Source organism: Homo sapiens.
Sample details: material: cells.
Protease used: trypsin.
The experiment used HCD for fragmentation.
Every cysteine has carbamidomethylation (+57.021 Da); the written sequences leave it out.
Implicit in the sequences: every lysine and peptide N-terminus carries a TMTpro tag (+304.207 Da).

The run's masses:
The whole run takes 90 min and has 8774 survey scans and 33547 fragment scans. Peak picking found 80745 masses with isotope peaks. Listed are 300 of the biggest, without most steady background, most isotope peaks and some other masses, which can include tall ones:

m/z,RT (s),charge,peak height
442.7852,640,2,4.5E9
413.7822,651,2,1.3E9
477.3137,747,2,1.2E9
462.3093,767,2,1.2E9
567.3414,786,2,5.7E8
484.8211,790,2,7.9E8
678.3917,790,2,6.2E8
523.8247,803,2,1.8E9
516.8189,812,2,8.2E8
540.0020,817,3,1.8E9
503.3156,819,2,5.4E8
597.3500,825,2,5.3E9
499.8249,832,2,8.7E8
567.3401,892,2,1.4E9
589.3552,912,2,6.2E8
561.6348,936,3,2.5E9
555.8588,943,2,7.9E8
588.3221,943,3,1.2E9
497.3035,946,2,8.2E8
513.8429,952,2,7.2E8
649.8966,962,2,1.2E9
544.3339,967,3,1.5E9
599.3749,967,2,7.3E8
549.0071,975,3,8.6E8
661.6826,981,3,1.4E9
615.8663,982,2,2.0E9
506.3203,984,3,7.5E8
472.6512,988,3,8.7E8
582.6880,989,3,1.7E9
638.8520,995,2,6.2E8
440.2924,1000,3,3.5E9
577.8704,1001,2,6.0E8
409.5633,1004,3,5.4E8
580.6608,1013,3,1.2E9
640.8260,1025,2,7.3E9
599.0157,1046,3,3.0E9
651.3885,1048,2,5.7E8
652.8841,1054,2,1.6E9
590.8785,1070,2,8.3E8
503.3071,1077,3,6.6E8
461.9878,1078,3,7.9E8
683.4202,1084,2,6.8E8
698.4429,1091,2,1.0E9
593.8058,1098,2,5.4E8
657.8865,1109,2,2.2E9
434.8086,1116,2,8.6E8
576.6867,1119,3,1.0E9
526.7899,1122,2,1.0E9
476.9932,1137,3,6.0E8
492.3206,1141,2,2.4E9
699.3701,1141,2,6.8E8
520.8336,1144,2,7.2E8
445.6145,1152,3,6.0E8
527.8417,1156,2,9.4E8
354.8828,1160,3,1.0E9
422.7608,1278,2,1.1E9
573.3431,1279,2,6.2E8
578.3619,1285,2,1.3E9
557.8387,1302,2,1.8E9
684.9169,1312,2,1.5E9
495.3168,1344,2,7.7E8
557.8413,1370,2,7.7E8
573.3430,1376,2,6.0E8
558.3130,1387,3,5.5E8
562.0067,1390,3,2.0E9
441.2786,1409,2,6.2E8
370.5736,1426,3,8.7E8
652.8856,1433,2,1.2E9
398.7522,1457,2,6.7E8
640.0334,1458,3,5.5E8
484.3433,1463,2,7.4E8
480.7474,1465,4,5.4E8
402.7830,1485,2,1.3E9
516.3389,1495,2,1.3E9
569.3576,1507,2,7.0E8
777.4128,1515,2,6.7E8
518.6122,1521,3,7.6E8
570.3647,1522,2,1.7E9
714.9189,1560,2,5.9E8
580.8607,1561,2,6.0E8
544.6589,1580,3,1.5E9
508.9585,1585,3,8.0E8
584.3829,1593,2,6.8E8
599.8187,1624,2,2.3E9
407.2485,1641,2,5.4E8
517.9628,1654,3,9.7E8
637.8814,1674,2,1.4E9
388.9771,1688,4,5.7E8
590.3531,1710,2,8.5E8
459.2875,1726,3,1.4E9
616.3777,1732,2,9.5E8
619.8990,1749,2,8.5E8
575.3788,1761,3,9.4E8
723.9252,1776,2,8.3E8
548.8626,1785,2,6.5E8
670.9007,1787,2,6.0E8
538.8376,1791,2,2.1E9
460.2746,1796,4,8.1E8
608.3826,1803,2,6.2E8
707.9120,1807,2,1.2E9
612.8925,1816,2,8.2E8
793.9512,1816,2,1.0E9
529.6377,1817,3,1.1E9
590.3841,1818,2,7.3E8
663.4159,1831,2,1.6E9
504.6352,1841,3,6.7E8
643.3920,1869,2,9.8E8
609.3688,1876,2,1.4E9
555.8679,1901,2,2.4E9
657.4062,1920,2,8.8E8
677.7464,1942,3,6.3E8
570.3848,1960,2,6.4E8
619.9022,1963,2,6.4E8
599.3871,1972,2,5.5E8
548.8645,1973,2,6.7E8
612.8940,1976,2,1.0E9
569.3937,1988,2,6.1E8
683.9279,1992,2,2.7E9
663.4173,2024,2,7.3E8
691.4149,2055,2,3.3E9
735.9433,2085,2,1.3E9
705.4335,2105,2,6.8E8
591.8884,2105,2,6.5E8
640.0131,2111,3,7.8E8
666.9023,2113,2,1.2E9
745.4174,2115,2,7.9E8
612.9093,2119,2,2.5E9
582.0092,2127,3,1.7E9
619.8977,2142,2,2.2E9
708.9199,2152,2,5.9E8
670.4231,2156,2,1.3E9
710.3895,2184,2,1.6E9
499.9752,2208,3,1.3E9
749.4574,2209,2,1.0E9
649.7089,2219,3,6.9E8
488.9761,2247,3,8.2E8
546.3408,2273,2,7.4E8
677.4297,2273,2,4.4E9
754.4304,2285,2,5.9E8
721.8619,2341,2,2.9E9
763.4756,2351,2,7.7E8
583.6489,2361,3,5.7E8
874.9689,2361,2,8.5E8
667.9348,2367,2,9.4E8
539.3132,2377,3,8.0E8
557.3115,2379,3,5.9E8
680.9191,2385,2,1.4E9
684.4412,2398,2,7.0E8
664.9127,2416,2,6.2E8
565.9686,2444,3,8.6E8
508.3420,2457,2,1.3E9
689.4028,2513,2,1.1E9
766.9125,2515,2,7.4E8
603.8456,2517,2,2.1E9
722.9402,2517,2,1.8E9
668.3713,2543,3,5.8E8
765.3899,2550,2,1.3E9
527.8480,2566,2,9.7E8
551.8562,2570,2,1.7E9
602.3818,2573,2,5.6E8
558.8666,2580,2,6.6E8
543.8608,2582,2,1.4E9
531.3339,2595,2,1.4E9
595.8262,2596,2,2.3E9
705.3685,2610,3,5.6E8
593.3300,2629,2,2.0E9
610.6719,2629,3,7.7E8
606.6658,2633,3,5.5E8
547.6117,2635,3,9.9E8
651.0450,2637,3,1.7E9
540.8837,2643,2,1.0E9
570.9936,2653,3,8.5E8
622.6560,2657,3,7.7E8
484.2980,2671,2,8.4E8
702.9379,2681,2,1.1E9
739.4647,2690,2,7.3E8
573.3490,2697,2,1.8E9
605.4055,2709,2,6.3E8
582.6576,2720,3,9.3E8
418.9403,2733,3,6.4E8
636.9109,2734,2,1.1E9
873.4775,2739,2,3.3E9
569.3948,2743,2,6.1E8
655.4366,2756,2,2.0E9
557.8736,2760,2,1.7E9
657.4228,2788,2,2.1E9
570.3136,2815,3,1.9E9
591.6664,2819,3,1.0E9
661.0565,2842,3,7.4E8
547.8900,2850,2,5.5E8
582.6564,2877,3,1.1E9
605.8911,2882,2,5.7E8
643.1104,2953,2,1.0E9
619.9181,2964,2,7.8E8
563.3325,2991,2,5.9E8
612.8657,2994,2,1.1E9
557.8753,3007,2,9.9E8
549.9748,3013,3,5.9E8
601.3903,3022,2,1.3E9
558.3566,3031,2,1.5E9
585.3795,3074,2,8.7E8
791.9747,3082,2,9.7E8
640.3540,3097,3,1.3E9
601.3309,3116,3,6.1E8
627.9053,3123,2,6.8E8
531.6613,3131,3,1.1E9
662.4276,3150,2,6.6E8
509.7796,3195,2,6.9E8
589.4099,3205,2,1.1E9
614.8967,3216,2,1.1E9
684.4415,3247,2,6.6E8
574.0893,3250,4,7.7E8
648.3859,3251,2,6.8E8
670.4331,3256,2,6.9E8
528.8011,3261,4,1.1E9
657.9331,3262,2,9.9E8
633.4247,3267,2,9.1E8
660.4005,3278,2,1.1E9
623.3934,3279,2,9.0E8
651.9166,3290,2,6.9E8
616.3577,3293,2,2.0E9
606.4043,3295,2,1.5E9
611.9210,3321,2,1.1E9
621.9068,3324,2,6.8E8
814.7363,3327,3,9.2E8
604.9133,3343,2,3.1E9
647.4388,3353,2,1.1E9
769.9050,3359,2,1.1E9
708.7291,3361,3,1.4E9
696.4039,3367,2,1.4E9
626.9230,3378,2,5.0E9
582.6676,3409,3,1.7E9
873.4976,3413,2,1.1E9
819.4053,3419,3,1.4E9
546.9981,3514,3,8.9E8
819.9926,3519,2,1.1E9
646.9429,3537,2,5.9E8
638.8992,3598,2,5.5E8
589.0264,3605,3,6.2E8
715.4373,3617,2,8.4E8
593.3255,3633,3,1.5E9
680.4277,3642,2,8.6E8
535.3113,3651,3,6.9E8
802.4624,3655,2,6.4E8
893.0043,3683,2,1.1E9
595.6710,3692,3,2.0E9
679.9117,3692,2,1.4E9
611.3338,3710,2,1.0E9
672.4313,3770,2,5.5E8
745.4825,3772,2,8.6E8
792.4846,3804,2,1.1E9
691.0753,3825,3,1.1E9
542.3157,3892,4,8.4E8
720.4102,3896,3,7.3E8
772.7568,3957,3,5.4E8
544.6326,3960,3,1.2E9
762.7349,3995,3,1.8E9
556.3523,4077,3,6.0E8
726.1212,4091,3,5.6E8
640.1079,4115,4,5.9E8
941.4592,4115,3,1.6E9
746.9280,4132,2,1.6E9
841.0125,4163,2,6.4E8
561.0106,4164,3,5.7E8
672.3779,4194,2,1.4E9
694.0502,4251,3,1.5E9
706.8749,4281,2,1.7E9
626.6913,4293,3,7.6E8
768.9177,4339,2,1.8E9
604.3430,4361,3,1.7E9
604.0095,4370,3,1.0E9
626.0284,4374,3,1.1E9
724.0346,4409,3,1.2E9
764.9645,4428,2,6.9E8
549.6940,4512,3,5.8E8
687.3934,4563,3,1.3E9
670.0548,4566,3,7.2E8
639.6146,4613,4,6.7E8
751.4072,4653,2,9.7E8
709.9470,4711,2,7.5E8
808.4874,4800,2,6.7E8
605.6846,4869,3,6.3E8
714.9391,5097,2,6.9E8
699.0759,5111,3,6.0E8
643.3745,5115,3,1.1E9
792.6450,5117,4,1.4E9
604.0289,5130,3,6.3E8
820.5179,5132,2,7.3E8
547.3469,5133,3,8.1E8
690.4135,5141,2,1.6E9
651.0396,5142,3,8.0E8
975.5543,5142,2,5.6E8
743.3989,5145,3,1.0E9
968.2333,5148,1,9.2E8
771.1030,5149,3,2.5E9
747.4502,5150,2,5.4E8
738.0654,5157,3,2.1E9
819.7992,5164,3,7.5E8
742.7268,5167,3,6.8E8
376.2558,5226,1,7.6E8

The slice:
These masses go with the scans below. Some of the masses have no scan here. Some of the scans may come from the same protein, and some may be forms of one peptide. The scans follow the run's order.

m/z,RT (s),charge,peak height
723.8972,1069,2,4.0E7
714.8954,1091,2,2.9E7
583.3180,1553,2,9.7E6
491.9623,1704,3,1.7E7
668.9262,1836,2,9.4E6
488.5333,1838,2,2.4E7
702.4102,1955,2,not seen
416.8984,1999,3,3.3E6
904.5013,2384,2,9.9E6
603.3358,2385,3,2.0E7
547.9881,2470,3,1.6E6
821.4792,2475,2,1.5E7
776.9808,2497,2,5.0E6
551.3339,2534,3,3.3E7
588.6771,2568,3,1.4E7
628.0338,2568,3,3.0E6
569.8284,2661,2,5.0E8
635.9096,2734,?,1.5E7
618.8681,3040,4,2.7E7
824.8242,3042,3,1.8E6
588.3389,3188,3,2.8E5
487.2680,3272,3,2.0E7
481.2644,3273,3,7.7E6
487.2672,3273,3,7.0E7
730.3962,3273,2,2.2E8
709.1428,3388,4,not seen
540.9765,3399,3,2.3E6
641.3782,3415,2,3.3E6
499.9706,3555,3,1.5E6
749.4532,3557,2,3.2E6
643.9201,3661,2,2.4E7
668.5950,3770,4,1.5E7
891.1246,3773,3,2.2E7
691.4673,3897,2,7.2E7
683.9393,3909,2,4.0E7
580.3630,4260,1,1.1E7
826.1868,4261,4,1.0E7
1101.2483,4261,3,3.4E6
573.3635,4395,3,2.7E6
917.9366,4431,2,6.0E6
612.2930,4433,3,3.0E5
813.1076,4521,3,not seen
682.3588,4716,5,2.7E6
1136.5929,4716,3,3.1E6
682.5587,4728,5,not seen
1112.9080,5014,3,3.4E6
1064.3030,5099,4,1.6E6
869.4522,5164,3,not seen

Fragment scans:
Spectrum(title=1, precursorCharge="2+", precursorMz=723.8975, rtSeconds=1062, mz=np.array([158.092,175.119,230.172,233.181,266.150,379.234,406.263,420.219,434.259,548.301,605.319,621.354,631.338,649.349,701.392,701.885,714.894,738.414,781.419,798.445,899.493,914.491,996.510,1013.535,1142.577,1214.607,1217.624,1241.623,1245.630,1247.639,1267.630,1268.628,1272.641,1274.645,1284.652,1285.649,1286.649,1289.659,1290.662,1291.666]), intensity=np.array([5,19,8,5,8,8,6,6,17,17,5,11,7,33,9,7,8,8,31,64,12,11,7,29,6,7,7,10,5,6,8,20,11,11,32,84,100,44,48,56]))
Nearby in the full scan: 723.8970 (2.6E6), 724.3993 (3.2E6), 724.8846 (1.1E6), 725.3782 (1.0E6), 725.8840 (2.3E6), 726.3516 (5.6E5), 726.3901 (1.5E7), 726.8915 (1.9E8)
Call: ENTPPALSGTR, secure
Protein: Ribonucleoside-diphosphate reductase subunit M2 (RRM2, P31350)
Ion assignments:
798.445	y8
649.349	b3
781.419	y8-NH3
1013.535	y10
175.119	y1
548.301	b2
434.259	b1
899.493	y9
621.354	a3
914.491	b6
701.392	y7
714.894	prec-H2O^2
266.150	PPA internal
379.234	PPAL internal
996.510	y10-NH3
631.338	b3-H2O
406.263	a1
420.219	y4
158.092	y1-NH3

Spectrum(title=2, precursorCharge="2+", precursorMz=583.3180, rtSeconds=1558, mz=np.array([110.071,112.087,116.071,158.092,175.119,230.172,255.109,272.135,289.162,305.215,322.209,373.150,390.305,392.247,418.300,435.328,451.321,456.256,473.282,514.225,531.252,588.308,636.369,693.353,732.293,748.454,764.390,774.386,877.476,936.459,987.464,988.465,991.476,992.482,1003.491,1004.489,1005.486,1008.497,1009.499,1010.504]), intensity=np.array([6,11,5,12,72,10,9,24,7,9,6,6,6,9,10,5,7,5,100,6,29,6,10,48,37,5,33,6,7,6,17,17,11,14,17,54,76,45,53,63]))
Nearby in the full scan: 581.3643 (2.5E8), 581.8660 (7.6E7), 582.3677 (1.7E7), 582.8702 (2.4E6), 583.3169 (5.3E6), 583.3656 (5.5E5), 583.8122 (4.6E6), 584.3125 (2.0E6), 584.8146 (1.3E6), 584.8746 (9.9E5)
Call: SWDAINR, secure
Protein: Lysosomal Pro-X carboxypeptidase (PRCP, P42785)
Ion assignments:
473.282	y4
175.119	y1
693.353	b3
764.390	b4
272.135	y2-NH3
158.092	y1-NH3
112.087	Imm-R-NH3
392.247	b1
305.215	whole tag
877.476	b5
289.162	y2
373.150	WDA internal
588.308	y5
774.386	y6
456.256	y4-NH3

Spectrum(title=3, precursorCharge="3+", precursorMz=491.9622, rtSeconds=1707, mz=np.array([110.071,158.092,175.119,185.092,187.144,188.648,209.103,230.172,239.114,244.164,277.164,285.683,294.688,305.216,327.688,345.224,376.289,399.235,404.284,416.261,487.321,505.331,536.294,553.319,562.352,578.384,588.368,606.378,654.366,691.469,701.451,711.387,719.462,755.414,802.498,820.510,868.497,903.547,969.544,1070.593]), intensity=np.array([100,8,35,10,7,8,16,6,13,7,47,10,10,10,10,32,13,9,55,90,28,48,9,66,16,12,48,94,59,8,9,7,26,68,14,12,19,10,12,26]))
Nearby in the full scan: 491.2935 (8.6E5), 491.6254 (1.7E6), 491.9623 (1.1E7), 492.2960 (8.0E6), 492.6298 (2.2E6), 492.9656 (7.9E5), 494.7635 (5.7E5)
Call: VTTLTTHAGIR, secure
Protein: Cytoplasmic dynein 2 heavy chain 1 (DYNC2H1, Q8NCM8)
Ion assignments:
110.071	Imm-H
606.378	b3
416.261	y4
755.414	y7
553.319	y5
654.366	y6
404.284	b1
588.368	b3-H2O
505.331	b2
277.164	y5^2
175.119	y1
345.224	y3
487.321	b2-H2O
719.462	b4
1070.593	y10
868.497	y8
209.103	HA internal
802.498	b5-H2O
376.289	a1
239.114	TH internal
969.544	y9
820.510	b5
578.384	a3
327.688	y6^2
305.216	whole tag
903.547	b6-H2O
536.294	y5-NH3
399.235	y4-NH3
701.451	b4-H2O
691.469	a4
158.092	y1-NH3

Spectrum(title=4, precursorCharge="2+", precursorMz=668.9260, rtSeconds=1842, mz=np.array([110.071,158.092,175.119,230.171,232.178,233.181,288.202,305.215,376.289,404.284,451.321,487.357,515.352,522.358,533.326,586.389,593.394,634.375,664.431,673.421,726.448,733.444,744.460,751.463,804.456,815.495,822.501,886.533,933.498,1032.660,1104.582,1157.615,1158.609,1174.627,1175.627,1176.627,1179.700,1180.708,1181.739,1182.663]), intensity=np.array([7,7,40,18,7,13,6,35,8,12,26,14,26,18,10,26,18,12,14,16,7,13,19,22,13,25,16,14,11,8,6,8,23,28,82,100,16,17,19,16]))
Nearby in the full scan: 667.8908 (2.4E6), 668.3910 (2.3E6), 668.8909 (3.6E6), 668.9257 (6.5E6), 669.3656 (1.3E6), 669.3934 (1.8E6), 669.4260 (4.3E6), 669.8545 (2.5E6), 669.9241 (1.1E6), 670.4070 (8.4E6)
Call: PLASAAAK, secure
Protein: Transportin-3 (TNPO3, Q9Y5L0)
Ion assignments:
305.215	whole tag
515.352	b2
451.321	y1
586.389	b3
815.495	b6
751.463	y5
744.460	b5
522.358	y2
593.394	y3
822.501	y6
673.421	b4
487.357	a2
664.431	y4
886.533	b7
726.448	b5-H2O

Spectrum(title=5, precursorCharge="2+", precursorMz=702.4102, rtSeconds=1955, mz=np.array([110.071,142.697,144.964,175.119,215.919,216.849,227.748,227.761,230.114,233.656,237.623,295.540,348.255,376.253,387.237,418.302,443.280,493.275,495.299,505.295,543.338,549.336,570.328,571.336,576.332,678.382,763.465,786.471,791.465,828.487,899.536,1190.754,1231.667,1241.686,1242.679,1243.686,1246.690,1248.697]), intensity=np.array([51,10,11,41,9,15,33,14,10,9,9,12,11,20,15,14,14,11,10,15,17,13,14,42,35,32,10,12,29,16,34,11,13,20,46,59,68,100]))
Call: AEAPLLTQTR, secure
Protein: Sodium channel modifier 1 (SCNM1, Q9BWG6)
Ion assignments:
175.119	y1
576.332	b3
899.536	b6
376.253	b1
828.487	y7
505.295	b2
786.471	b5
348.255	a1

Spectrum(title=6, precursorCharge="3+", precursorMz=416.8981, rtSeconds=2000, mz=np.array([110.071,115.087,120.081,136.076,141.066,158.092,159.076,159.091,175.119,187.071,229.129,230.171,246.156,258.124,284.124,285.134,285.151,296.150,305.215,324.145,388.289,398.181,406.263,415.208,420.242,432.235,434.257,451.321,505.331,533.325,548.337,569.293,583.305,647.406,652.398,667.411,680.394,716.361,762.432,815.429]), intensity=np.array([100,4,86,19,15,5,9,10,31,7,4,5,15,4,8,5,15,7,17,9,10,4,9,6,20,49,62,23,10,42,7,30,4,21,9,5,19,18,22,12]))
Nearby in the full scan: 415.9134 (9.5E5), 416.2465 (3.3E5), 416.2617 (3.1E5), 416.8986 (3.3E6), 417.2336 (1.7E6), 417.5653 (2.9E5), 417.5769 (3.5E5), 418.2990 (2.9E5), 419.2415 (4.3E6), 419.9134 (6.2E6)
Call: EVFHWAR, secure
Protein: Cytoplasmic dynein 2 heavy chain 1 (DYNC2H1, Q8NCM8)
Ion assignments:
110.071	Imm-H
120.081	Imm-F
434.257	b1
432.235	y3
533.325	b2
175.119	y1
569.293	y4
680.394	b3
716.361	y5
305.215	whole tag
246.156	y2
285.151	y4^2
815.429	y6
505.331	a2
159.091	Imm-W
324.145	HW internal
406.263	a1
652.398	a3
296.150	HW-CO internal
415.208	y3-NH3
285.134	FH internal
158.092	y1-NH3
229.129	y2-NH3
258.124	WA internal

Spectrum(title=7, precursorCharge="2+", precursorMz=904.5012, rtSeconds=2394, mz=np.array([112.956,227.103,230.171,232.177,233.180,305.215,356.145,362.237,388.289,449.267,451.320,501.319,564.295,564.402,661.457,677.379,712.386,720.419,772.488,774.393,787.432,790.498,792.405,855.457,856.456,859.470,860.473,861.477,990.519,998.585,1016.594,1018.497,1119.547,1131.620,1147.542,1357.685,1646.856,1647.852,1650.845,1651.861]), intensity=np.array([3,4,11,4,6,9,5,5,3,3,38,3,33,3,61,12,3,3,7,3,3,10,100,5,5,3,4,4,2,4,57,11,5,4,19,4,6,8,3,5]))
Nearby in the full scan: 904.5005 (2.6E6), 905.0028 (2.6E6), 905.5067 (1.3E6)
Call: GSDLDPEEPIK, secure
Protein: SKA complex subunit 1 (SKA1, Q96BD8)
Ion assignments:
792.405	b5
661.457	y3
1016.594	y6
451.320	y1
564.295	b3
1147.542	b8
677.379	b4
1018.497	b7
790.498	y4
305.215	whole tag
772.488	y4-H2O
362.237	b1
356.145	PEE internal
1119.547	a8
227.103	PE internal
998.585	y6-H2O
1357.685	b10
1131.620	y7
564.402	y2
449.267	b2
774.393	b5-H2O

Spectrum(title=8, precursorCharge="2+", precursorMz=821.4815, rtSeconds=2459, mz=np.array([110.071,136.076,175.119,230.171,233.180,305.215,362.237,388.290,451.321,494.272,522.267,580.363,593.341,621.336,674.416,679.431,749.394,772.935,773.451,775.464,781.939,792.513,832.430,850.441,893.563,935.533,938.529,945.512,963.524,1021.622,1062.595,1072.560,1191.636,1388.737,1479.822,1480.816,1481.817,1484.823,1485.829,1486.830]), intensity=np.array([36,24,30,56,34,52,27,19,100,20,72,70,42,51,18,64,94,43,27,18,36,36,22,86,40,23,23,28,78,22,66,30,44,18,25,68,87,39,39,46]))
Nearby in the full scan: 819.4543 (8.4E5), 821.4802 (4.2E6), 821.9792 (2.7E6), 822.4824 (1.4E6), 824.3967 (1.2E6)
Call: GCVQTLVEK, secure
Protein: Transportin-3 (TNPO3, Q9Y5L0)
Ion assignments:
451.321	y1
749.394	b4
850.441	b5
963.524	b6
522.267	b2
580.363	y2
1062.595	b7
679.431	y3
305.215	whole tag
621.336	b3
1191.636	b8
593.341	a3
893.563	y5
792.513	y4
945.512	b6-H2O
362.237	b1
935.533	a6
1021.622	y6
832.430	b5-H2O
494.272	a2

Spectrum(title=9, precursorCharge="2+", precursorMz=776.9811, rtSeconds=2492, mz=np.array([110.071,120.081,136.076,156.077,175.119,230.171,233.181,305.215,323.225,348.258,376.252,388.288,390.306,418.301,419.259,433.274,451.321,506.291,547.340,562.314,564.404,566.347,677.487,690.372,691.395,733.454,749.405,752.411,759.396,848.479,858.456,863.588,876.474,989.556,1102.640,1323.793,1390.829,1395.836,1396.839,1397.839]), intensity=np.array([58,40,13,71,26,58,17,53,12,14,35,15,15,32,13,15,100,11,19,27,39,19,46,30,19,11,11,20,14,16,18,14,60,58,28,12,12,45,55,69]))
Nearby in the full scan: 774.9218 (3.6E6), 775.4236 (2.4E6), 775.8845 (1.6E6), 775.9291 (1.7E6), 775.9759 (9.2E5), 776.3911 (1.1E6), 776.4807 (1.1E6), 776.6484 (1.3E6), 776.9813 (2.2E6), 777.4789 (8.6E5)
Call: AGEQSVLLK, secure
Protein: Cytoplasmic dynein 2 heavy chain 1 (DYNC2H1, Q8NCM8)
Ion assignments:
451.321	y1
876.474	b6
989.556	b7
305.215	whole tag
677.487	y3
564.404	y2
376.252	b1
690.372	b4
1102.640	b8
562.314	b3
858.456	b6-H2O
848.479	a6
433.274	b2
863.588	y5
759.396	b5-H2O
348.258	a1

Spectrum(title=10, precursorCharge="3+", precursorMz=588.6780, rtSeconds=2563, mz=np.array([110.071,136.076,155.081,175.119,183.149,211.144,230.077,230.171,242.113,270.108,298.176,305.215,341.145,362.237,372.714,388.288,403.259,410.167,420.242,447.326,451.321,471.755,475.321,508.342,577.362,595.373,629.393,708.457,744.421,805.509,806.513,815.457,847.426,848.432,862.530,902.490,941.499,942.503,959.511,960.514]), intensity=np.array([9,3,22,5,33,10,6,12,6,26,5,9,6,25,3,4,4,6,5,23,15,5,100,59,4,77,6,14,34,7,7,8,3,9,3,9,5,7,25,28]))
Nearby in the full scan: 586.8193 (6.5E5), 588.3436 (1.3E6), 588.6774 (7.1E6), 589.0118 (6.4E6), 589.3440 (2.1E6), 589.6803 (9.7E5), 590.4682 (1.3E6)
Call: GIPGDASGPLSGK, secure
Protein: Cytoplasmic dynein 2 heavy chain 1 (DYNC2H1, Q8NCM8)
Ion assignments:
475.321	b2
595.373	y3
508.342	y2
744.421	b5
183.149	IP-CO internal
960.514	b8 13C
270.108	PGD internal
362.237	b1
959.511	b8
447.326	a2
155.081	PG internal
451.321	y1
708.457	y4
211.144	IP internal
902.490	b7
305.215	whole tag
815.457	b6
806.513	y5 13C
805.509	y5
341.145	PGDA internal
629.393	b4
242.113	SGP internal
298.176	PLS internal
941.499	b8-H2O
403.259	y5^2
577.362	y3-H2O
862.530	y6

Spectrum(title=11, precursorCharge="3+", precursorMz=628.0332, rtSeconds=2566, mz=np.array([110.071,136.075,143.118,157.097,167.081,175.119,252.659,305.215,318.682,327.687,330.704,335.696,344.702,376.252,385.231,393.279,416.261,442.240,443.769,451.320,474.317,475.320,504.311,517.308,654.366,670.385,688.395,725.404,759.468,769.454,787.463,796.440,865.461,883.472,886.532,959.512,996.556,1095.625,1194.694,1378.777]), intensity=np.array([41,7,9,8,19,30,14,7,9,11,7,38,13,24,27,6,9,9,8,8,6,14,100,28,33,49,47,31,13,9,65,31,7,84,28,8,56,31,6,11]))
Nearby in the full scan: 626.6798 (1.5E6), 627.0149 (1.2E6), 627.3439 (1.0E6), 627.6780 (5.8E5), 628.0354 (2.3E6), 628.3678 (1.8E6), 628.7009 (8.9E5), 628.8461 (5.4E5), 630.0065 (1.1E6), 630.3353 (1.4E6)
Call: AQPSVVLSAAHTVAAR, secure
Protein: Patatin-like phospholipase domain-containing protein 6 (PNPLA6, Q8IY17)
Ion assignments:
504.311	b2
883.472	y9
787.463	b5
996.556	y10
670.385	b4-H2O
688.395	b4
110.071	Imm-H
654.366	y6
725.404	y7
1095.625	y11
796.440	y8
175.119	y1
517.308	y5
886.532	b6
376.252	b1
759.468	a5
327.687	y6^2
1378.777	y14
442.240	y9^2
318.682	y6-H2O^2
416.261	y4
769.454	b5-H2O
865.461	y9-H2O
305.215	whole tag
1194.694	y12

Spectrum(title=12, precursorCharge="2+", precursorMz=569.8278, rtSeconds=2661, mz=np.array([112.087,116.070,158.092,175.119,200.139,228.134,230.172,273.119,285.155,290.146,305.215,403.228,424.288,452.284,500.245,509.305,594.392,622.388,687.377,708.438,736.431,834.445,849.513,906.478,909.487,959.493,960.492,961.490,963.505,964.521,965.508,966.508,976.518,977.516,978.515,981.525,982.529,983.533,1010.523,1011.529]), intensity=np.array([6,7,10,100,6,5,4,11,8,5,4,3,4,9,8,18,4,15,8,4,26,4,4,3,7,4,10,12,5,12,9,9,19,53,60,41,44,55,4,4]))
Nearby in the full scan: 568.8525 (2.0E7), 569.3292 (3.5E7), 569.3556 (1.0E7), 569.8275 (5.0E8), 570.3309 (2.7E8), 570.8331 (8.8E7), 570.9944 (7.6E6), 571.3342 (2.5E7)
Call: FGLNIDR, probable
Protein: NADH dehydrogenase [ubiquinone] iron-sulfur protein 5 (NDUFS5, O43920)
Ion assignments:
175.119	y1
736.431	b4
509.305	b2
622.388	b3
273.119	y2-NH3
158.092	y1-NH3
452.284	b1
687.377	y6
500.245	y4-NH3
285.155	GLN internal
112.087	Imm-R-NH3
290.146	y2
424.288	a1
594.392	a3
708.438	a4
305.215	whole tag
849.513	b5
403.228	y3

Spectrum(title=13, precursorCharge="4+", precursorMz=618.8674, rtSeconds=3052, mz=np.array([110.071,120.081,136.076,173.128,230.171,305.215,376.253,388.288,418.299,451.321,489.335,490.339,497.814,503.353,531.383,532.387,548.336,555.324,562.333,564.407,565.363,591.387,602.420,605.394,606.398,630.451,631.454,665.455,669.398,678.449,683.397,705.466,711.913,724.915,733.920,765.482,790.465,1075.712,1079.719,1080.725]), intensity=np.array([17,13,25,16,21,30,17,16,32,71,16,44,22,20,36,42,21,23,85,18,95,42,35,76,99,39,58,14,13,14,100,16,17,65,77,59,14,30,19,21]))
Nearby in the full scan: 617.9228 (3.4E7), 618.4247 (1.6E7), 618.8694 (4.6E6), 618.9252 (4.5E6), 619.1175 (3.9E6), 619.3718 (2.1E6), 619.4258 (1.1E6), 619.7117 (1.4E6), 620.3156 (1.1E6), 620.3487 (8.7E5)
Call: KQEELETLQSINK, secure
Protein: Calcium-binding and coiled-coil domain-containing protein 2 (CALCOCO2, Q13137)
Ion assignments:
683.397	b6^2
565.363	y2
562.333	b4^2
733.920	b7^2
451.321	y1
724.915	b7-H2O^2
765.482	y4
305.215	whole tag
497.814	b3^2
548.336	y2-NH3
678.449	y3
790.465	b8^2

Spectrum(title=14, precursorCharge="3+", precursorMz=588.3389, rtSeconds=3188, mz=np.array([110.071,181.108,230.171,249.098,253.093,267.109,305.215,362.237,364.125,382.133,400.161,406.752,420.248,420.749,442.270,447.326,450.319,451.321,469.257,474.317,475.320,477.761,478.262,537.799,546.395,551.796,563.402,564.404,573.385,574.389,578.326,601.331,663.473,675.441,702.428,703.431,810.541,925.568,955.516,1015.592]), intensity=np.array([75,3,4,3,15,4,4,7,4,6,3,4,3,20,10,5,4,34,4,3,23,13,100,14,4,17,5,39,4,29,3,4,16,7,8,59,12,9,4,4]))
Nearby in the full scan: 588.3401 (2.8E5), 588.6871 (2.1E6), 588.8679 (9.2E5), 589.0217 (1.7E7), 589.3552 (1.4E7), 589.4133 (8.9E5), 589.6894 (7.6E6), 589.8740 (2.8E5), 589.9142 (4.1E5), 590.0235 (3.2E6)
Call: no reliable match
A peptide near this m/z would explain some peaks: GIVEHDFVIK [z=3] - y1 451.321, b2 475.320, y2 564.404, b3 574.389, y3 663.473, b4 703.431, y4 810.541, y5 925.568, b6 955.516

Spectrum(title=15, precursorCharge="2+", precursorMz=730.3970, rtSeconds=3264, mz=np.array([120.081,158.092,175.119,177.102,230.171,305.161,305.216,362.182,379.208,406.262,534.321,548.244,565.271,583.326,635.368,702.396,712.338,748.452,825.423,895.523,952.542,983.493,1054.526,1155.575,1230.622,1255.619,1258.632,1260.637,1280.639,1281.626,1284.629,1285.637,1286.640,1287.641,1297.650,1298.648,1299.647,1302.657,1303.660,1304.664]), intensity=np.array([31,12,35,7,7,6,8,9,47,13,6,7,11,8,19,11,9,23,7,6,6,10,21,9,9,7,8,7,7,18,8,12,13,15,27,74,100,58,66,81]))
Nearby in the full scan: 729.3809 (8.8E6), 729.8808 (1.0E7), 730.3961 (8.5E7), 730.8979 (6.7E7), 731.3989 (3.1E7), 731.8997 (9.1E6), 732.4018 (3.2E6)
Call: TAGTLFGEGFR, secure
Protein: ATPase family AAA domain-containing protein 3A (ATAD3A, Q9NVI7) (or a close relative)
Ion assignments:
379.208	y3
175.119	y1
120.081	Imm-F
748.452	b5
1054.526	y10
635.368	b4
406.262	b1
158.092	y1-NH3
565.271	y5
983.493	y9
362.182	y3-NH3
712.338	y6
305.216	whole tag
548.244	y5-NH3
825.423	y7
895.523	b6
534.321	b3
952.542	b7
305.161	y2-NH3

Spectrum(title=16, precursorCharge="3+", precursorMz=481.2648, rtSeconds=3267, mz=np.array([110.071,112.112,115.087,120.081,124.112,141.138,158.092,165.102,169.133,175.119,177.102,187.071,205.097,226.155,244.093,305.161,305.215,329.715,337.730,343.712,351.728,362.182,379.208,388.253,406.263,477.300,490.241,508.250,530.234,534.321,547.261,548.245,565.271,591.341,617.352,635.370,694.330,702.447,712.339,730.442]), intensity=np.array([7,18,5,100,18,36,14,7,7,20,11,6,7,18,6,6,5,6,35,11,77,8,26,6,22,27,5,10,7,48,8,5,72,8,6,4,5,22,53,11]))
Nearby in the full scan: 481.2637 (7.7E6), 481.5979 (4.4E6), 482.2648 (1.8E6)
Compared with scan 15, this peptide measures about 18.01 Da lighter. Recurring here: that scan's b1, b3, y1, y3, y5 and y6. Moved by the same mass: that scan's b4 to 617.352, b5 to 730.442.
Call: TAGT(-h2o)LFGEGFR, favoured
Protein: ATPase family AAA domain-containing protein 3A (ATAD3A, Q9NVI7) (or a close relative), if the peptide is right
Ion assignments:
120.081	Imm-F
565.271	y5
712.339	y6
534.321	b3
477.300	b2
379.208	y3
702.447	a5
406.263	b1
175.119	y1
158.092	y1-NH3
730.442	b5
177.102	FG-CO internal
508.250	y4
547.261	y5-H2O
362.182	y3-NH3
205.097	FG internal
617.352	b4
305.161	y2-NH3
244.093	GEG internal
187.071	GE internal
305.215	whole tag
694.330	y6-H2O
548.245	y5-NH3
490.241	y4-H2O

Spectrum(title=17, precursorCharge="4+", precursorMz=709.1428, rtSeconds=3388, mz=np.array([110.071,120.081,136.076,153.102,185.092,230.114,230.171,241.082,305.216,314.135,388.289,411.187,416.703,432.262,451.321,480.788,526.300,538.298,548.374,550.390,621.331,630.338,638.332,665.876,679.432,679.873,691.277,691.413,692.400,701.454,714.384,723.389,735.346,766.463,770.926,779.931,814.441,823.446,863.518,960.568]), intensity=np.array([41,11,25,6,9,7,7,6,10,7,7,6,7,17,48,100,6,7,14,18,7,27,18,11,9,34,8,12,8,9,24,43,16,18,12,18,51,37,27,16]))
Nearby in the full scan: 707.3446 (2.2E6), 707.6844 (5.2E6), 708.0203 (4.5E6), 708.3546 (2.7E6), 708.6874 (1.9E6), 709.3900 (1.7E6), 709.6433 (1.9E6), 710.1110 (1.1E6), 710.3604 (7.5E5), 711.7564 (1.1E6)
Call: YRPEAPGPSVSLSPMPPSEVK, secure
Protein: Sodium channel modifier 1 (SCNM1, Q9BWG6)
Ion assignments:
480.788	y6^2
814.441	b13-H2O^2
451.321	y1
723.389	b11^2
823.446	b13^2
679.873	b10^2
630.338	b9^2
863.518	y5
136.076	Imm-Y
714.384	b11-H2O^2
779.931	b12^2
766.463	y4
550.390	y2
432.262	y5^2
960.568	y6
770.926	b12-H2O^2
305.216	whole tag
679.432	y3
185.092	PS internal
314.135	PSE internal
621.331	b9-H2O^2
538.298	b7^2
411.187	PPSE internal

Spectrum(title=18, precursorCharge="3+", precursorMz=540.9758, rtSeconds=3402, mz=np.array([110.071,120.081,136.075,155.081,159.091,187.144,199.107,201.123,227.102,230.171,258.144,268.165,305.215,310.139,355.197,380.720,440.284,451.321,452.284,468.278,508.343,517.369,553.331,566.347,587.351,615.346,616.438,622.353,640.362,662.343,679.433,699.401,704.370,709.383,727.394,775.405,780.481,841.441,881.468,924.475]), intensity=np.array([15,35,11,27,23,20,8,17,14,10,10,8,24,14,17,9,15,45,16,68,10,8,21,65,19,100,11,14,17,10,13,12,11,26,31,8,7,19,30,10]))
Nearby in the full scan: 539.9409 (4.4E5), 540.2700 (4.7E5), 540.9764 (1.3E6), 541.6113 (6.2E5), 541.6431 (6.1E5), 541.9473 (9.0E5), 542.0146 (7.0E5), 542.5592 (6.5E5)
Call: YFPETLDK, secure
Protein: Cytoplasmic dynein 2 heavy chain 1 (DYNC2H1, Q8NCM8)
Ion assignments:
615.346	b2
468.278	b1
566.347	y2
451.321	y1
120.081	Imm-F
305.215	whole tag
841.441	b4
587.351	a2
440.284	a1
227.102	PE internal
679.433	y3
136.075	Imm-Y
924.475	b5-H2O
199.107	PE-CO internal
780.481	y4

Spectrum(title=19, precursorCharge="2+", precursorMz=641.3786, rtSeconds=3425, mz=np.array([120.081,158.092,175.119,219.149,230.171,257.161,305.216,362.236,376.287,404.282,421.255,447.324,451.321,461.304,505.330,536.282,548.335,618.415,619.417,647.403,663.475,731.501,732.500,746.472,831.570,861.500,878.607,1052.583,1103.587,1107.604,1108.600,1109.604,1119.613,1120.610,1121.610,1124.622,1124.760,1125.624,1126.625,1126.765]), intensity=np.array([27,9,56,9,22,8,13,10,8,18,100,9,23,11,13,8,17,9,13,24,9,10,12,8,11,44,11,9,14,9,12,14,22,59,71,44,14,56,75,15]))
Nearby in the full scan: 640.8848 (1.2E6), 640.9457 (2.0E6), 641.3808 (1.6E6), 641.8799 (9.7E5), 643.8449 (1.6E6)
Call: GVSVVDFVR, secure
Protein: Elongation factor Ts, mitochondrial (TSFM, P43897)
Ion assignments:
421.255	y3
175.119	y1
861.500	b6
120.081	Imm-F
647.403	b4
548.335	b3
305.216	whole tag
461.304	b2
362.236	b1
158.092	y1-NH3
746.472	b5
257.161	y2-NH3
536.282	y4

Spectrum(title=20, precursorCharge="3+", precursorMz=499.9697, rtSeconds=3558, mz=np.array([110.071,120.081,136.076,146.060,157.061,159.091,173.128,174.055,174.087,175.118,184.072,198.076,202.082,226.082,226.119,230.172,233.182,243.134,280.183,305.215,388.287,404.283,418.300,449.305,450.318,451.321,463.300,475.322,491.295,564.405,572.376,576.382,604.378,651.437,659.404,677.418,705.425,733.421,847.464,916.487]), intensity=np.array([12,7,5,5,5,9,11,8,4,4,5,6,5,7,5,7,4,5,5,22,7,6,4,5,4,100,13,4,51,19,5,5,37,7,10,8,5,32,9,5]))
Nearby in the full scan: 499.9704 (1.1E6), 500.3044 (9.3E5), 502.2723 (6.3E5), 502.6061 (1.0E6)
Call: WLENSLK, secure
Protein: Transportin-3 (TNPO3, Q9Y5L0)
Ion assignments:
451.321	y1
491.295	b1
604.378	b2
733.421	b3
305.215	whole tag
564.405	y2
463.300	a1
847.464	b4
159.091	Imm-W
651.437	y3
705.425	a3
202.082	NS internal
184.072	NS-H2O internal
916.487	b5-H2O
243.134	LE internal
576.382	a2
174.087	NS-CO internal

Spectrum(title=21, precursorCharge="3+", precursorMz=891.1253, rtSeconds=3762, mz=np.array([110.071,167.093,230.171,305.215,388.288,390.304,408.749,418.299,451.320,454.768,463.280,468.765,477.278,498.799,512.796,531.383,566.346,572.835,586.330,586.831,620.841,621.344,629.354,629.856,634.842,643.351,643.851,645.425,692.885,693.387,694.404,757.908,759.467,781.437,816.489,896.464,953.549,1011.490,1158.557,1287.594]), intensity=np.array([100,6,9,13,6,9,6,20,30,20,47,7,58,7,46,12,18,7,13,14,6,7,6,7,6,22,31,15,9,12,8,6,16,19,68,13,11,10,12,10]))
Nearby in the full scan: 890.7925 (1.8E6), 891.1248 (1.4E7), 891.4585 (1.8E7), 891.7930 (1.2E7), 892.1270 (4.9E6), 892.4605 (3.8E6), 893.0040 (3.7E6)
Call: ILNNGHAFNVEFDDSQDK, secure
Protein: Carbonic anhydrase 2 (CA2, P00918)
Ion assignments:
110.071	Imm-H
816.489	b5
477.278	b6^2
512.796	b7^2
643.851	b9^2 13C
451.320	y1
643.351	b9^2
418.299	b1
781.437	y4
566.346	y2
759.467	b4
645.425	b3
586.831	b8^2 13C
896.464	y5
305.215	whole tag
586.330	b8^2
693.387	b10^2 13C
1158.557	y7
531.383	b2
953.549	b6
1011.490	y6
1287.594	y8
390.304	a1
692.885	b10^2
694.404	y3
468.765	b6-NH3^2
634.842	b9-NH3^2

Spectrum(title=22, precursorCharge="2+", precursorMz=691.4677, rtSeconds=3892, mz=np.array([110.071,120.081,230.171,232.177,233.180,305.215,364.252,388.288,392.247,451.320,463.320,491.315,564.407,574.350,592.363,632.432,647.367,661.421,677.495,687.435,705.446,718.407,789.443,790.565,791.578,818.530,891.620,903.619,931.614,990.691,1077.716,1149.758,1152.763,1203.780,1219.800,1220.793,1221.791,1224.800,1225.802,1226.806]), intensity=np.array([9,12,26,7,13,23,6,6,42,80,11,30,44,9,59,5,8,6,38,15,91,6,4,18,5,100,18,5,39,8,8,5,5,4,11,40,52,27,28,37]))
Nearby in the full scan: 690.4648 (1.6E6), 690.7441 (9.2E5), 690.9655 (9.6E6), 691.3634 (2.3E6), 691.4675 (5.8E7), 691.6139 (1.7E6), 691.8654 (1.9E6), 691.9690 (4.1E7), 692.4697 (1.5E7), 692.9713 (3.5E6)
Call: SVTLLIK, probable
Protein: T-complex protein 1 subunit zeta (CCT6A, P40227)
Ion assignments:
818.530	b5
705.446	b4
451.320	y1
592.363	b3
564.407	y2
392.247	b1
931.614	b6
677.495	y3
491.315	b2
305.215	whole tag
891.620	y5
790.565	y4
687.435	b4-H2O
463.320	a2
574.350	b3-H2O
990.691	y6
364.252	a1
903.619	a6

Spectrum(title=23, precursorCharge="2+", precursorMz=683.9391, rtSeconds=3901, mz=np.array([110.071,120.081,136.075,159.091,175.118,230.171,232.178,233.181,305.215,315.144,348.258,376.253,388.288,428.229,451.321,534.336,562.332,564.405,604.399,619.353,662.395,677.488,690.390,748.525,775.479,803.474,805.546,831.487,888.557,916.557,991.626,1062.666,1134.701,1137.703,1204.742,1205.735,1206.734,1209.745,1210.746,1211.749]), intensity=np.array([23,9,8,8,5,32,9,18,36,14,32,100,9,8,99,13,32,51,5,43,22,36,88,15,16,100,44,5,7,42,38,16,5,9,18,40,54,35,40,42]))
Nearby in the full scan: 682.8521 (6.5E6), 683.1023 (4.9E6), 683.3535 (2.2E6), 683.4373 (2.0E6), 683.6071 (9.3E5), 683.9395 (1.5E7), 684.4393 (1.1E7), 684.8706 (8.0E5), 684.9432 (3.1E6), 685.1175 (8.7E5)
Call: AWGALIK, secure
Protein: Nuclear cap-binding protein subunit 3 (NCBP3, Q53F19)
Ion assignments:
376.253	b1
803.474	b5
451.321	y1
690.390	b4
564.405	y2
805.546	y5
619.353	b3
916.557	b6
991.626	y6
677.488	y3
305.215	whole tag
562.332	b2
348.258	a1
662.395	a4
775.479	a5
748.525	y4
315.144	WGA internal
534.336	a2
428.229	WGAL internal
159.091	Imm-W
888.557	a6

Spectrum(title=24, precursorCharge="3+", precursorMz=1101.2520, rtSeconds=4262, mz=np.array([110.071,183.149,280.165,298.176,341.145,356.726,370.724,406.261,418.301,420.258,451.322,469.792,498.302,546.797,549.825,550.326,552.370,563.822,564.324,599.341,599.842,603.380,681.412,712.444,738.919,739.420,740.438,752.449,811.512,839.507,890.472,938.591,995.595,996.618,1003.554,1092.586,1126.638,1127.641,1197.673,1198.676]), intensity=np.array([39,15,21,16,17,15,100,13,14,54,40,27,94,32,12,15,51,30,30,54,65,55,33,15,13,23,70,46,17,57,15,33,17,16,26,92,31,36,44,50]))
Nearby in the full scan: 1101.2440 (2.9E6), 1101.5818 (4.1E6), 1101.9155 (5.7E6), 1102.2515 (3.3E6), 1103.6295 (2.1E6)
Call: LGQHVVGMAPLSVGSLDDEPGGEAETK, secure
Protein: Elongation factor Ts, mitochondrial (TSFM, P43897)
Ion assignments:
370.724	b4^2
498.302	b7^2
1092.586	y8
740.438	b4
599.842	b9^2 13C
839.507	b5
603.380	b3
420.258	b5^2
599.341	b9^2
552.370	y2
1198.676	b9 13C
752.449	y4
1197.673	b9
451.322	y1
110.071	Imm-H
1127.641	b8 13C
681.412	y3
546.797	y8^2
1126.638	b8
564.324	b8^2 13C
563.822	b8^2
469.792	b6^2
739.420	b12-NH3^2
280.165	PLS-H2O internal
811.512	a5
995.595	b7
341.145	EPGG internal
298.176	PLS internal
712.444	a4
418.301	b1
738.919	b12-H2O^2

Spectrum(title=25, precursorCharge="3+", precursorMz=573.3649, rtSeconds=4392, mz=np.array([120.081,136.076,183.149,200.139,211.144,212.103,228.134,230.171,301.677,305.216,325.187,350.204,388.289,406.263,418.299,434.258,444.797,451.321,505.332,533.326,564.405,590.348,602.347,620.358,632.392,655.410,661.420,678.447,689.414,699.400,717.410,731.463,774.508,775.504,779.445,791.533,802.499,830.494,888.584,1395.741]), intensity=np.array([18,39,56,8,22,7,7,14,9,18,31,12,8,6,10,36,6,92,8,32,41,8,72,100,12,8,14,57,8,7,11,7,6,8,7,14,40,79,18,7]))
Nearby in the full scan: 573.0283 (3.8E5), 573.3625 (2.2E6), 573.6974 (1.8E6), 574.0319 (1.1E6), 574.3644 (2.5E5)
Call: EVSPLPLNLK, secure
Protein: Cytoplasmic dynein 2 heavy chain 1 (DYNC2H1, Q8NCM8)
Ion assignments:
620.358	b3
451.321	y1
830.494	b5
602.347	b3-H2O
678.447	y3
183.149	PL-CO internal
564.405	y2
802.499	a5
434.258	b1
533.326	b2
325.187	PLN internal
211.144	PL internal
305.216	whole tag
888.584	y5
791.533	y4
661.420	y3-NH3
717.410	b4
200.139	LN-CO internal
689.414	a4
505.332	a2
228.134	LN internal
699.400	b4-H2O
444.797	y5^2
774.508	y4-NH3
406.263	a1

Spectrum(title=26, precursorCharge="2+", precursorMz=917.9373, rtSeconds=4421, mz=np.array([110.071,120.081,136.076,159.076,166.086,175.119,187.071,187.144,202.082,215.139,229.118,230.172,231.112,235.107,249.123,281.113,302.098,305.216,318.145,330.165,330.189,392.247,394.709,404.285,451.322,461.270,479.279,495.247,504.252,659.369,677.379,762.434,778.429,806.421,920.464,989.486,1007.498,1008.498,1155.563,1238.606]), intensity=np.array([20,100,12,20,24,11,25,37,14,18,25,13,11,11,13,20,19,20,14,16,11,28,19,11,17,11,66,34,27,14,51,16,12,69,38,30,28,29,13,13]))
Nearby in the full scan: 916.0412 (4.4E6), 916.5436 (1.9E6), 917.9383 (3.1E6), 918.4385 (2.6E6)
Call: SSPTENSFTLDADF, secure
Protein: Ribonucleoside-diphosphate reductase subunit M2 (RRM2, P31350)
Ion assignments:
120.081	Imm-F
806.421	b5
479.279	b2
677.379	b4
920.464	b6
187.144	TL-CO internal
989.486	b7-H2O
1008.498	b7 13C
1007.498	b7
392.247	b1
229.118	LD internal
187.071	DA internal
166.086	y1
281.113	y2
159.076	DA-CO internal
305.216	whole tag
302.098	DAD internal
215.139	TL internal
330.165	TLD internal
659.369	b4-H2O
202.082	NS internal
249.123	FT internal
778.429	a5
461.270	b2-H2O
231.112	FT-H2O internal
235.107	SF internal

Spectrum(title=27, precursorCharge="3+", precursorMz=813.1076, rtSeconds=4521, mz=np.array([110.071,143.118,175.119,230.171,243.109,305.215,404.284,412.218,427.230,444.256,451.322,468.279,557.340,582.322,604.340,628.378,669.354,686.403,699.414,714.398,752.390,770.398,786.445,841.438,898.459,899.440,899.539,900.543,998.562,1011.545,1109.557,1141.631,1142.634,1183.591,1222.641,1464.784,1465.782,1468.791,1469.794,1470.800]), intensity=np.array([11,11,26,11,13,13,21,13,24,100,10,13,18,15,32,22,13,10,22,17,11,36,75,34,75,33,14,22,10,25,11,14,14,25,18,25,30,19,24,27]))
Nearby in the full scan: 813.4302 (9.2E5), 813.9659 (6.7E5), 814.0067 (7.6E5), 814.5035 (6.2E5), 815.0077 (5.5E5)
Call: YNSTAGIGDLNQLSAAIPATR, secure
Protein: Copine-8 (CPNE8, Q86YQ8)
Ion assignments:
444.256	y4
786.445	y8
898.459	b6
770.398	b4
841.438	b5
175.119	y1
1183.591	b9
1011.545	b7
427.230	y4-NH3
628.378	y6
699.414	y7
557.340	y5
582.322	b2
899.539	y9
1142.634	y11 13C
1141.631	y11
669.354	b3
243.109	NQ internal
468.279	b1
305.215	whole tag
752.390	b4-H2O

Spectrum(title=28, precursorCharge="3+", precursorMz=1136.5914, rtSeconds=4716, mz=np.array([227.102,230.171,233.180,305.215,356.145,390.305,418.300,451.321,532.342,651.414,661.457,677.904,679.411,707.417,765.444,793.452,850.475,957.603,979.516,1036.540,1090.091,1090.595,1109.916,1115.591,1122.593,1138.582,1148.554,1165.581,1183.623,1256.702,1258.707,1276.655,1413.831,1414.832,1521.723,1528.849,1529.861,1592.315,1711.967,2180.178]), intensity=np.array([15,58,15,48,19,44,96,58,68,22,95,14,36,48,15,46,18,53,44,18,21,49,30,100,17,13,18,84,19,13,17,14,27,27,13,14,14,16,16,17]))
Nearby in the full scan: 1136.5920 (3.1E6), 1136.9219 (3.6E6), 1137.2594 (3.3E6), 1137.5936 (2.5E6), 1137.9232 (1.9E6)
Call: LNFNGEGEPEELM(ox)VDNWRPAQPLK, secure
Protein: Carbonic anhydrase 2 (CA2, P00918)
Ion assignments:
418.300	b1
661.457	y3
1165.581	b8
532.342	b2
451.321	y1
957.603	y6
305.215	whole tag
707.417	y9^2
793.452	b4
390.305	a1
979.516	b6
679.411	b3
1414.832	y9 13C
1413.831	y9
651.414	a3
356.145	EPE internal
850.475	b5
1148.554	b8-NH3
1036.540	b7
227.102	EP internal
1529.861	y10 13C
1528.849	y10

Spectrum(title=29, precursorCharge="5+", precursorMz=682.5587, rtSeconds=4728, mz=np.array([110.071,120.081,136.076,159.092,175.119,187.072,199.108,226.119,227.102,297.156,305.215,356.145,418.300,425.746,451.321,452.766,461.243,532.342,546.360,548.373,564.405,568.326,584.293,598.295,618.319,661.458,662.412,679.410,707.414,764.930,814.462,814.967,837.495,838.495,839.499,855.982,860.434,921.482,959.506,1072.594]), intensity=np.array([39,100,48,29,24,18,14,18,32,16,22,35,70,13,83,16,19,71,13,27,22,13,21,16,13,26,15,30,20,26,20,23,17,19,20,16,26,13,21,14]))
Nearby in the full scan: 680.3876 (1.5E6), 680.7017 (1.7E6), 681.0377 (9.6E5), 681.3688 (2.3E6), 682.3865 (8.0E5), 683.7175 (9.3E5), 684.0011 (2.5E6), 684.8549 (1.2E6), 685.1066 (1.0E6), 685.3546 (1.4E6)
Call: LNFNGEGEPEELM(ox)VDNWRPAQPLK isolated at M+1, probable
Protein: Carbonic anhydrase 2 (CA2, P00918)
Ion assignments:
120.081	Imm-F
451.321	y1
532.342	b2
418.300	b1
356.145	EPE internal
227.102	EP internal
679.410	b3
159.092	Imm-W
661.458	y3
764.930	y10^2
814.967	y11^2 13C
564.405	y2
305.215	whole tag
707.414	y9^2
814.462	y11^2
187.072	GE internal
226.119	QP internal
297.156	PAQ internal
199.108	EP-CO internal

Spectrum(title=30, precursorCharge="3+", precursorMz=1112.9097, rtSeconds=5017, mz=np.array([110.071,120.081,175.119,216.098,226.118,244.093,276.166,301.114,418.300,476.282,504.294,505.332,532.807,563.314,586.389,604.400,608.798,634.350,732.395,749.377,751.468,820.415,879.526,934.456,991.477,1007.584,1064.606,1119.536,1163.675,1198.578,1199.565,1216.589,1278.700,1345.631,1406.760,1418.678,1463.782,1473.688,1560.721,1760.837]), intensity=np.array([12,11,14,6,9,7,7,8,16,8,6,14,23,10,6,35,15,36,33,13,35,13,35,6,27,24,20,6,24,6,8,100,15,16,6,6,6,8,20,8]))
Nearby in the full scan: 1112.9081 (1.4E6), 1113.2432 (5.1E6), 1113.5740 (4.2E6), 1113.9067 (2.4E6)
Call: LSVFQQGVDQGLSLSQEPQGNADASSLTR, secure
Protein: Centromere protein T (CENPT, Q96BT3)
Ion assignments:
1216.589	y12
634.350	y6
879.526	b5
604.400	b3
751.468	b4
991.477	y10
1007.584	b6
1163.675	b8
1064.606	b7
1560.721	y15
1345.631	y13
418.300	b1
1278.700	b9
608.798	y12^2
175.119	y1
505.332	b2
820.415	y8
749.377	y7
120.081	Imm-F
563.314	y5
226.118	PQ internal
301.114	DQG internal
1760.837	y17
1473.688	y14
476.282	y4
1199.565	y12-NH3
276.166	y2
244.093	DQ internal
216.098	SQ internal
1198.578	y12-H2O
586.389	b3-H2O
1406.760	b10
934.456	y9
1463.782	b11
1119.536	y11

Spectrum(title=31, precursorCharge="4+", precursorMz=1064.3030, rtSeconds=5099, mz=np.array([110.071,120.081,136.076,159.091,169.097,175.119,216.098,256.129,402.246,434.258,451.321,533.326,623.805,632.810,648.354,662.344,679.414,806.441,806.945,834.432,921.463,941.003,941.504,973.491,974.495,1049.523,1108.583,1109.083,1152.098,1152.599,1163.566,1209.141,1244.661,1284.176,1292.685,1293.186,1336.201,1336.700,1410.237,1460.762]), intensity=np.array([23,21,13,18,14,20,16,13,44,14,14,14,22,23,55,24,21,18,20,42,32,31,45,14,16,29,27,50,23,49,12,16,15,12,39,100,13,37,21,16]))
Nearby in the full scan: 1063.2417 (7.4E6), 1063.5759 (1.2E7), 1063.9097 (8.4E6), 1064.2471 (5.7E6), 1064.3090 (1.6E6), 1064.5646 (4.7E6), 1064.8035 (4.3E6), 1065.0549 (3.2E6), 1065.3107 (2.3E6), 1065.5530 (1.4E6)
Call: EVDWSQNTATFSPAISPTHPGEGLVLRPLCTADLNR, probable
Protein: Glucosamine 6-phosphate N-acetyltransferase (GNPNAT1, Q96EK6)
Ion assignments:
1293.186	y24^2 13C
648.354	b3
1109.083	y20^2 13C
1152.599	y21^2 13C
941.504	y17^2 13C
402.246	y3
834.432	b4
1292.685	y24^2
1336.700	y25^2 13C
921.463	b5
941.003	y17^2
1049.523	b6
1108.583	y20^2
1152.098	y21^2
110.071	Imm-H
120.081	Imm-F
175.119	y1
806.441	a4
159.091	Imm-W
216.098	SQ internal
169.097	PA internal
434.258	b1
533.326	b2
256.129	SPA internal
1336.201	y25^2
1163.566	b7
1284.176	y24-NH3^2

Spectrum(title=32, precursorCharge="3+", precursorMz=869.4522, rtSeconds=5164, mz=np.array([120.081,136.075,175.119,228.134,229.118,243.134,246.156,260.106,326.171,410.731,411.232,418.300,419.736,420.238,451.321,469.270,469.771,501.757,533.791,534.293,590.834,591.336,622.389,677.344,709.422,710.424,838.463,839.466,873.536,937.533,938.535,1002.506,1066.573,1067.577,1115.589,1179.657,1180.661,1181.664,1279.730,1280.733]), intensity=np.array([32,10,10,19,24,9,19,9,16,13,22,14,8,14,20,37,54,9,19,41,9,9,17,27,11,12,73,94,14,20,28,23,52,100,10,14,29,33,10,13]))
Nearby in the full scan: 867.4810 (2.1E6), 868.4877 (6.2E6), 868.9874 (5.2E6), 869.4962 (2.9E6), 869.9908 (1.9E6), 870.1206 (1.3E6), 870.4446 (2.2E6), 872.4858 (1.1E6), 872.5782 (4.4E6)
Call: QDEPIDLFMIEIM(ox)EMK, outside chance; alternatively QDEPIDLFMIEIMEM(ox)K, outside chance; alternatively QDEPIDLFM(ox)IEIMEMK, outside chance; alternatively LYQDLETHRLPCTSRCPR, outside chance
Protein: T-complex protein 1 subunit zeta (CCT6A, P40227), if the peptide is right
Ion assignments under the best match:
120.081	Imm-F
677.344	b3
1002.506	b6
451.321	y1
1115.589	b7

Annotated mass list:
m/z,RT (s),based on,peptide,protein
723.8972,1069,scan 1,ENTPPALSGTR,RRM2
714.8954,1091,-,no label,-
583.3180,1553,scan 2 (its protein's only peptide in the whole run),SWDAINR,PRCP (rests on one peptide)
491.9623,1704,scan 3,VTTLTTHAGIR,DYNC2H1
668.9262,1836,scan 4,PLASAAAK,TNPO3
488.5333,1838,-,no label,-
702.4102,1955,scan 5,AEAPLLTQTR,SCNM1
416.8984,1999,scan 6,EVFHWAR,DYNC2H1
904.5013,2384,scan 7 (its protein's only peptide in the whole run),GSDLDPEEPIK,SKA1 (rests on one peptide)
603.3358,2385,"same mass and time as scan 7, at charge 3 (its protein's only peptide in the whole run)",GSDLDPEEPIK,SKA1 (rests on one peptide)
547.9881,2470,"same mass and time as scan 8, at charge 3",GCVQTLVEK,TNPO3
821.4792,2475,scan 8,GCVQTLVEK,TNPO3
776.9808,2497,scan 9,AGEQSVLLK,DYNC2H1
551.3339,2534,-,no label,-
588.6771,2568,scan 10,GIPGDASGPLSGK,DYNC2H1
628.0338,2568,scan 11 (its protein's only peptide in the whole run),AQPSVVLSAAHTVAAR,PNPLA6 (rests on one peptide)
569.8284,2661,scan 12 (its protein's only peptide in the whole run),FGLNIDR,NDUFS5 (rests on one peptide)
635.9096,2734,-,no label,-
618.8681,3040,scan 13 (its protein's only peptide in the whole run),KQEELETLQSINK,CALCOCO2 (rests on one peptide)
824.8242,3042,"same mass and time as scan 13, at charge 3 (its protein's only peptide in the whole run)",KQEELETLQSINK,CALCOCO2 (rests on one peptide)
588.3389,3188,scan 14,no label,-
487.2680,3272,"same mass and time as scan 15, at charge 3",TAGTLFGEGFR,ATAD3A (or a close relative)
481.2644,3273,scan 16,TAGT(-h2o)LFGEGFR (uncertain),"ATAD3A (or a close relative), if the peptide is right"
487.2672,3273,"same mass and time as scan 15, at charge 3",TAGTLFGEGFR,ATAD3A (or a close relative)
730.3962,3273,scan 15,TAGTLFGEGFR,ATAD3A (or a close relative)
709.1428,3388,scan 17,YRPEAPGPSVSLSPMPPSEVK,SCNM1
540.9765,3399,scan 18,YFPETLDK,DYNC2H1
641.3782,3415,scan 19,GVSVVDFVR,TSFM
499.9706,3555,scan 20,WLENSLK,TNPO3
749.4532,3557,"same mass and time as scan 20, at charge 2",WLENSLK,TNPO3
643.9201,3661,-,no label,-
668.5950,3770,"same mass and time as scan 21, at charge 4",ILNNGHAFNVEFDDSQDK,CA2
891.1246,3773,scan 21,ILNNGHAFNVEFDDSQDK,CA2
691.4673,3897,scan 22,SVTLLIK,CCT6A
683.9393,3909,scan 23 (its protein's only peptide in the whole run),AWGALIK,NCBP3 (rests on one peptide)
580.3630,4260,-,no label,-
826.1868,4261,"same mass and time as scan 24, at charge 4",LGQHVVGMAPLSVGSLDDEPGGEAETK,TSFM
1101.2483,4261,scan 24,LGQHVVGMAPLSVGSLDDEPGGEAETK,TSFM
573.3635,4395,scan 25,EVSPLPLNLK,DYNC2H1
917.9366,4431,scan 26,SSPTENSFTLDADF,RRM2
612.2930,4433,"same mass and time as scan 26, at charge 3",SSPTENSFTLDADF,RRM2
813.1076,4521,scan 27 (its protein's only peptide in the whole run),YNSTAGIGDLNQLSAAIPATR,CPNE8 (rests on one peptide)
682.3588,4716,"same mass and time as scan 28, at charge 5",LNFNGEGEPEELM(ox)VDNWRPAQPLK,CA2
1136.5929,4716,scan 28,LNFNGEGEPEELM(ox)VDNWRPAQPLK,CA2
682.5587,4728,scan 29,LNFNGEGEPEELM(ox)VDNWRPAQPLK isolated at M+1,CA2
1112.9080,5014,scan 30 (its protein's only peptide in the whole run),LSVFQQGVDQGLSLSQEPQGNADASSLTR,CENPT (rests on one peptide)
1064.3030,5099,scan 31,EVDWSQNTATFSPAISPTHPGEGLVLRPLCTADLNR,GNPNAT1
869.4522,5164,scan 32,QDEPIDLFMIEIM(ox)EMK (only a guess),"CCT6A, if the peptide is right"

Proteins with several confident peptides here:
- Scans 1 and 26: 2 peptides of Ribonucleoside-diphosphate reductase subunit M2 (RRM2, P31350). These scans cover residues 31-41 and 376-389 of its 389 residues.
- Scans 3, 6, 9, 10, 18 and 25: 6 peptides of Cytoplasmic dynein 2 heavy chain 1 (DYNC2H1, Q8NCM8). These scans cover residues 319-326, 465-477, 1388-1398, 2211-2217, 2918-2926 and 3702-3711 of its 4307 residues.
- Scans 4, 8 and 20: 3 peptides of Transportin-3 (TNPO3, Q9Y5L0). These scans cover residues 124-132, 514-521 and 871-877 of its 923 residues.
- Scans 5 and 17: 2 peptides of Sodium channel modifier 1 (SCNM1, Q9BWG6). These scans cover residues 102-111 and 132-152 of its 230 residues.
- Scans 19 and 24: 2 peptides of Elongation factor Ts, mitochondrial (TSFM, P43897). These scans cover residues 256-282 and 304-312 of its 325 residues.
- Scans 21, 28 and 29: 2 peptides of Carbonic anhydrase 2 (CA2, P00918). These scans cover residues 59-76 and 228-251 of its 260 residues.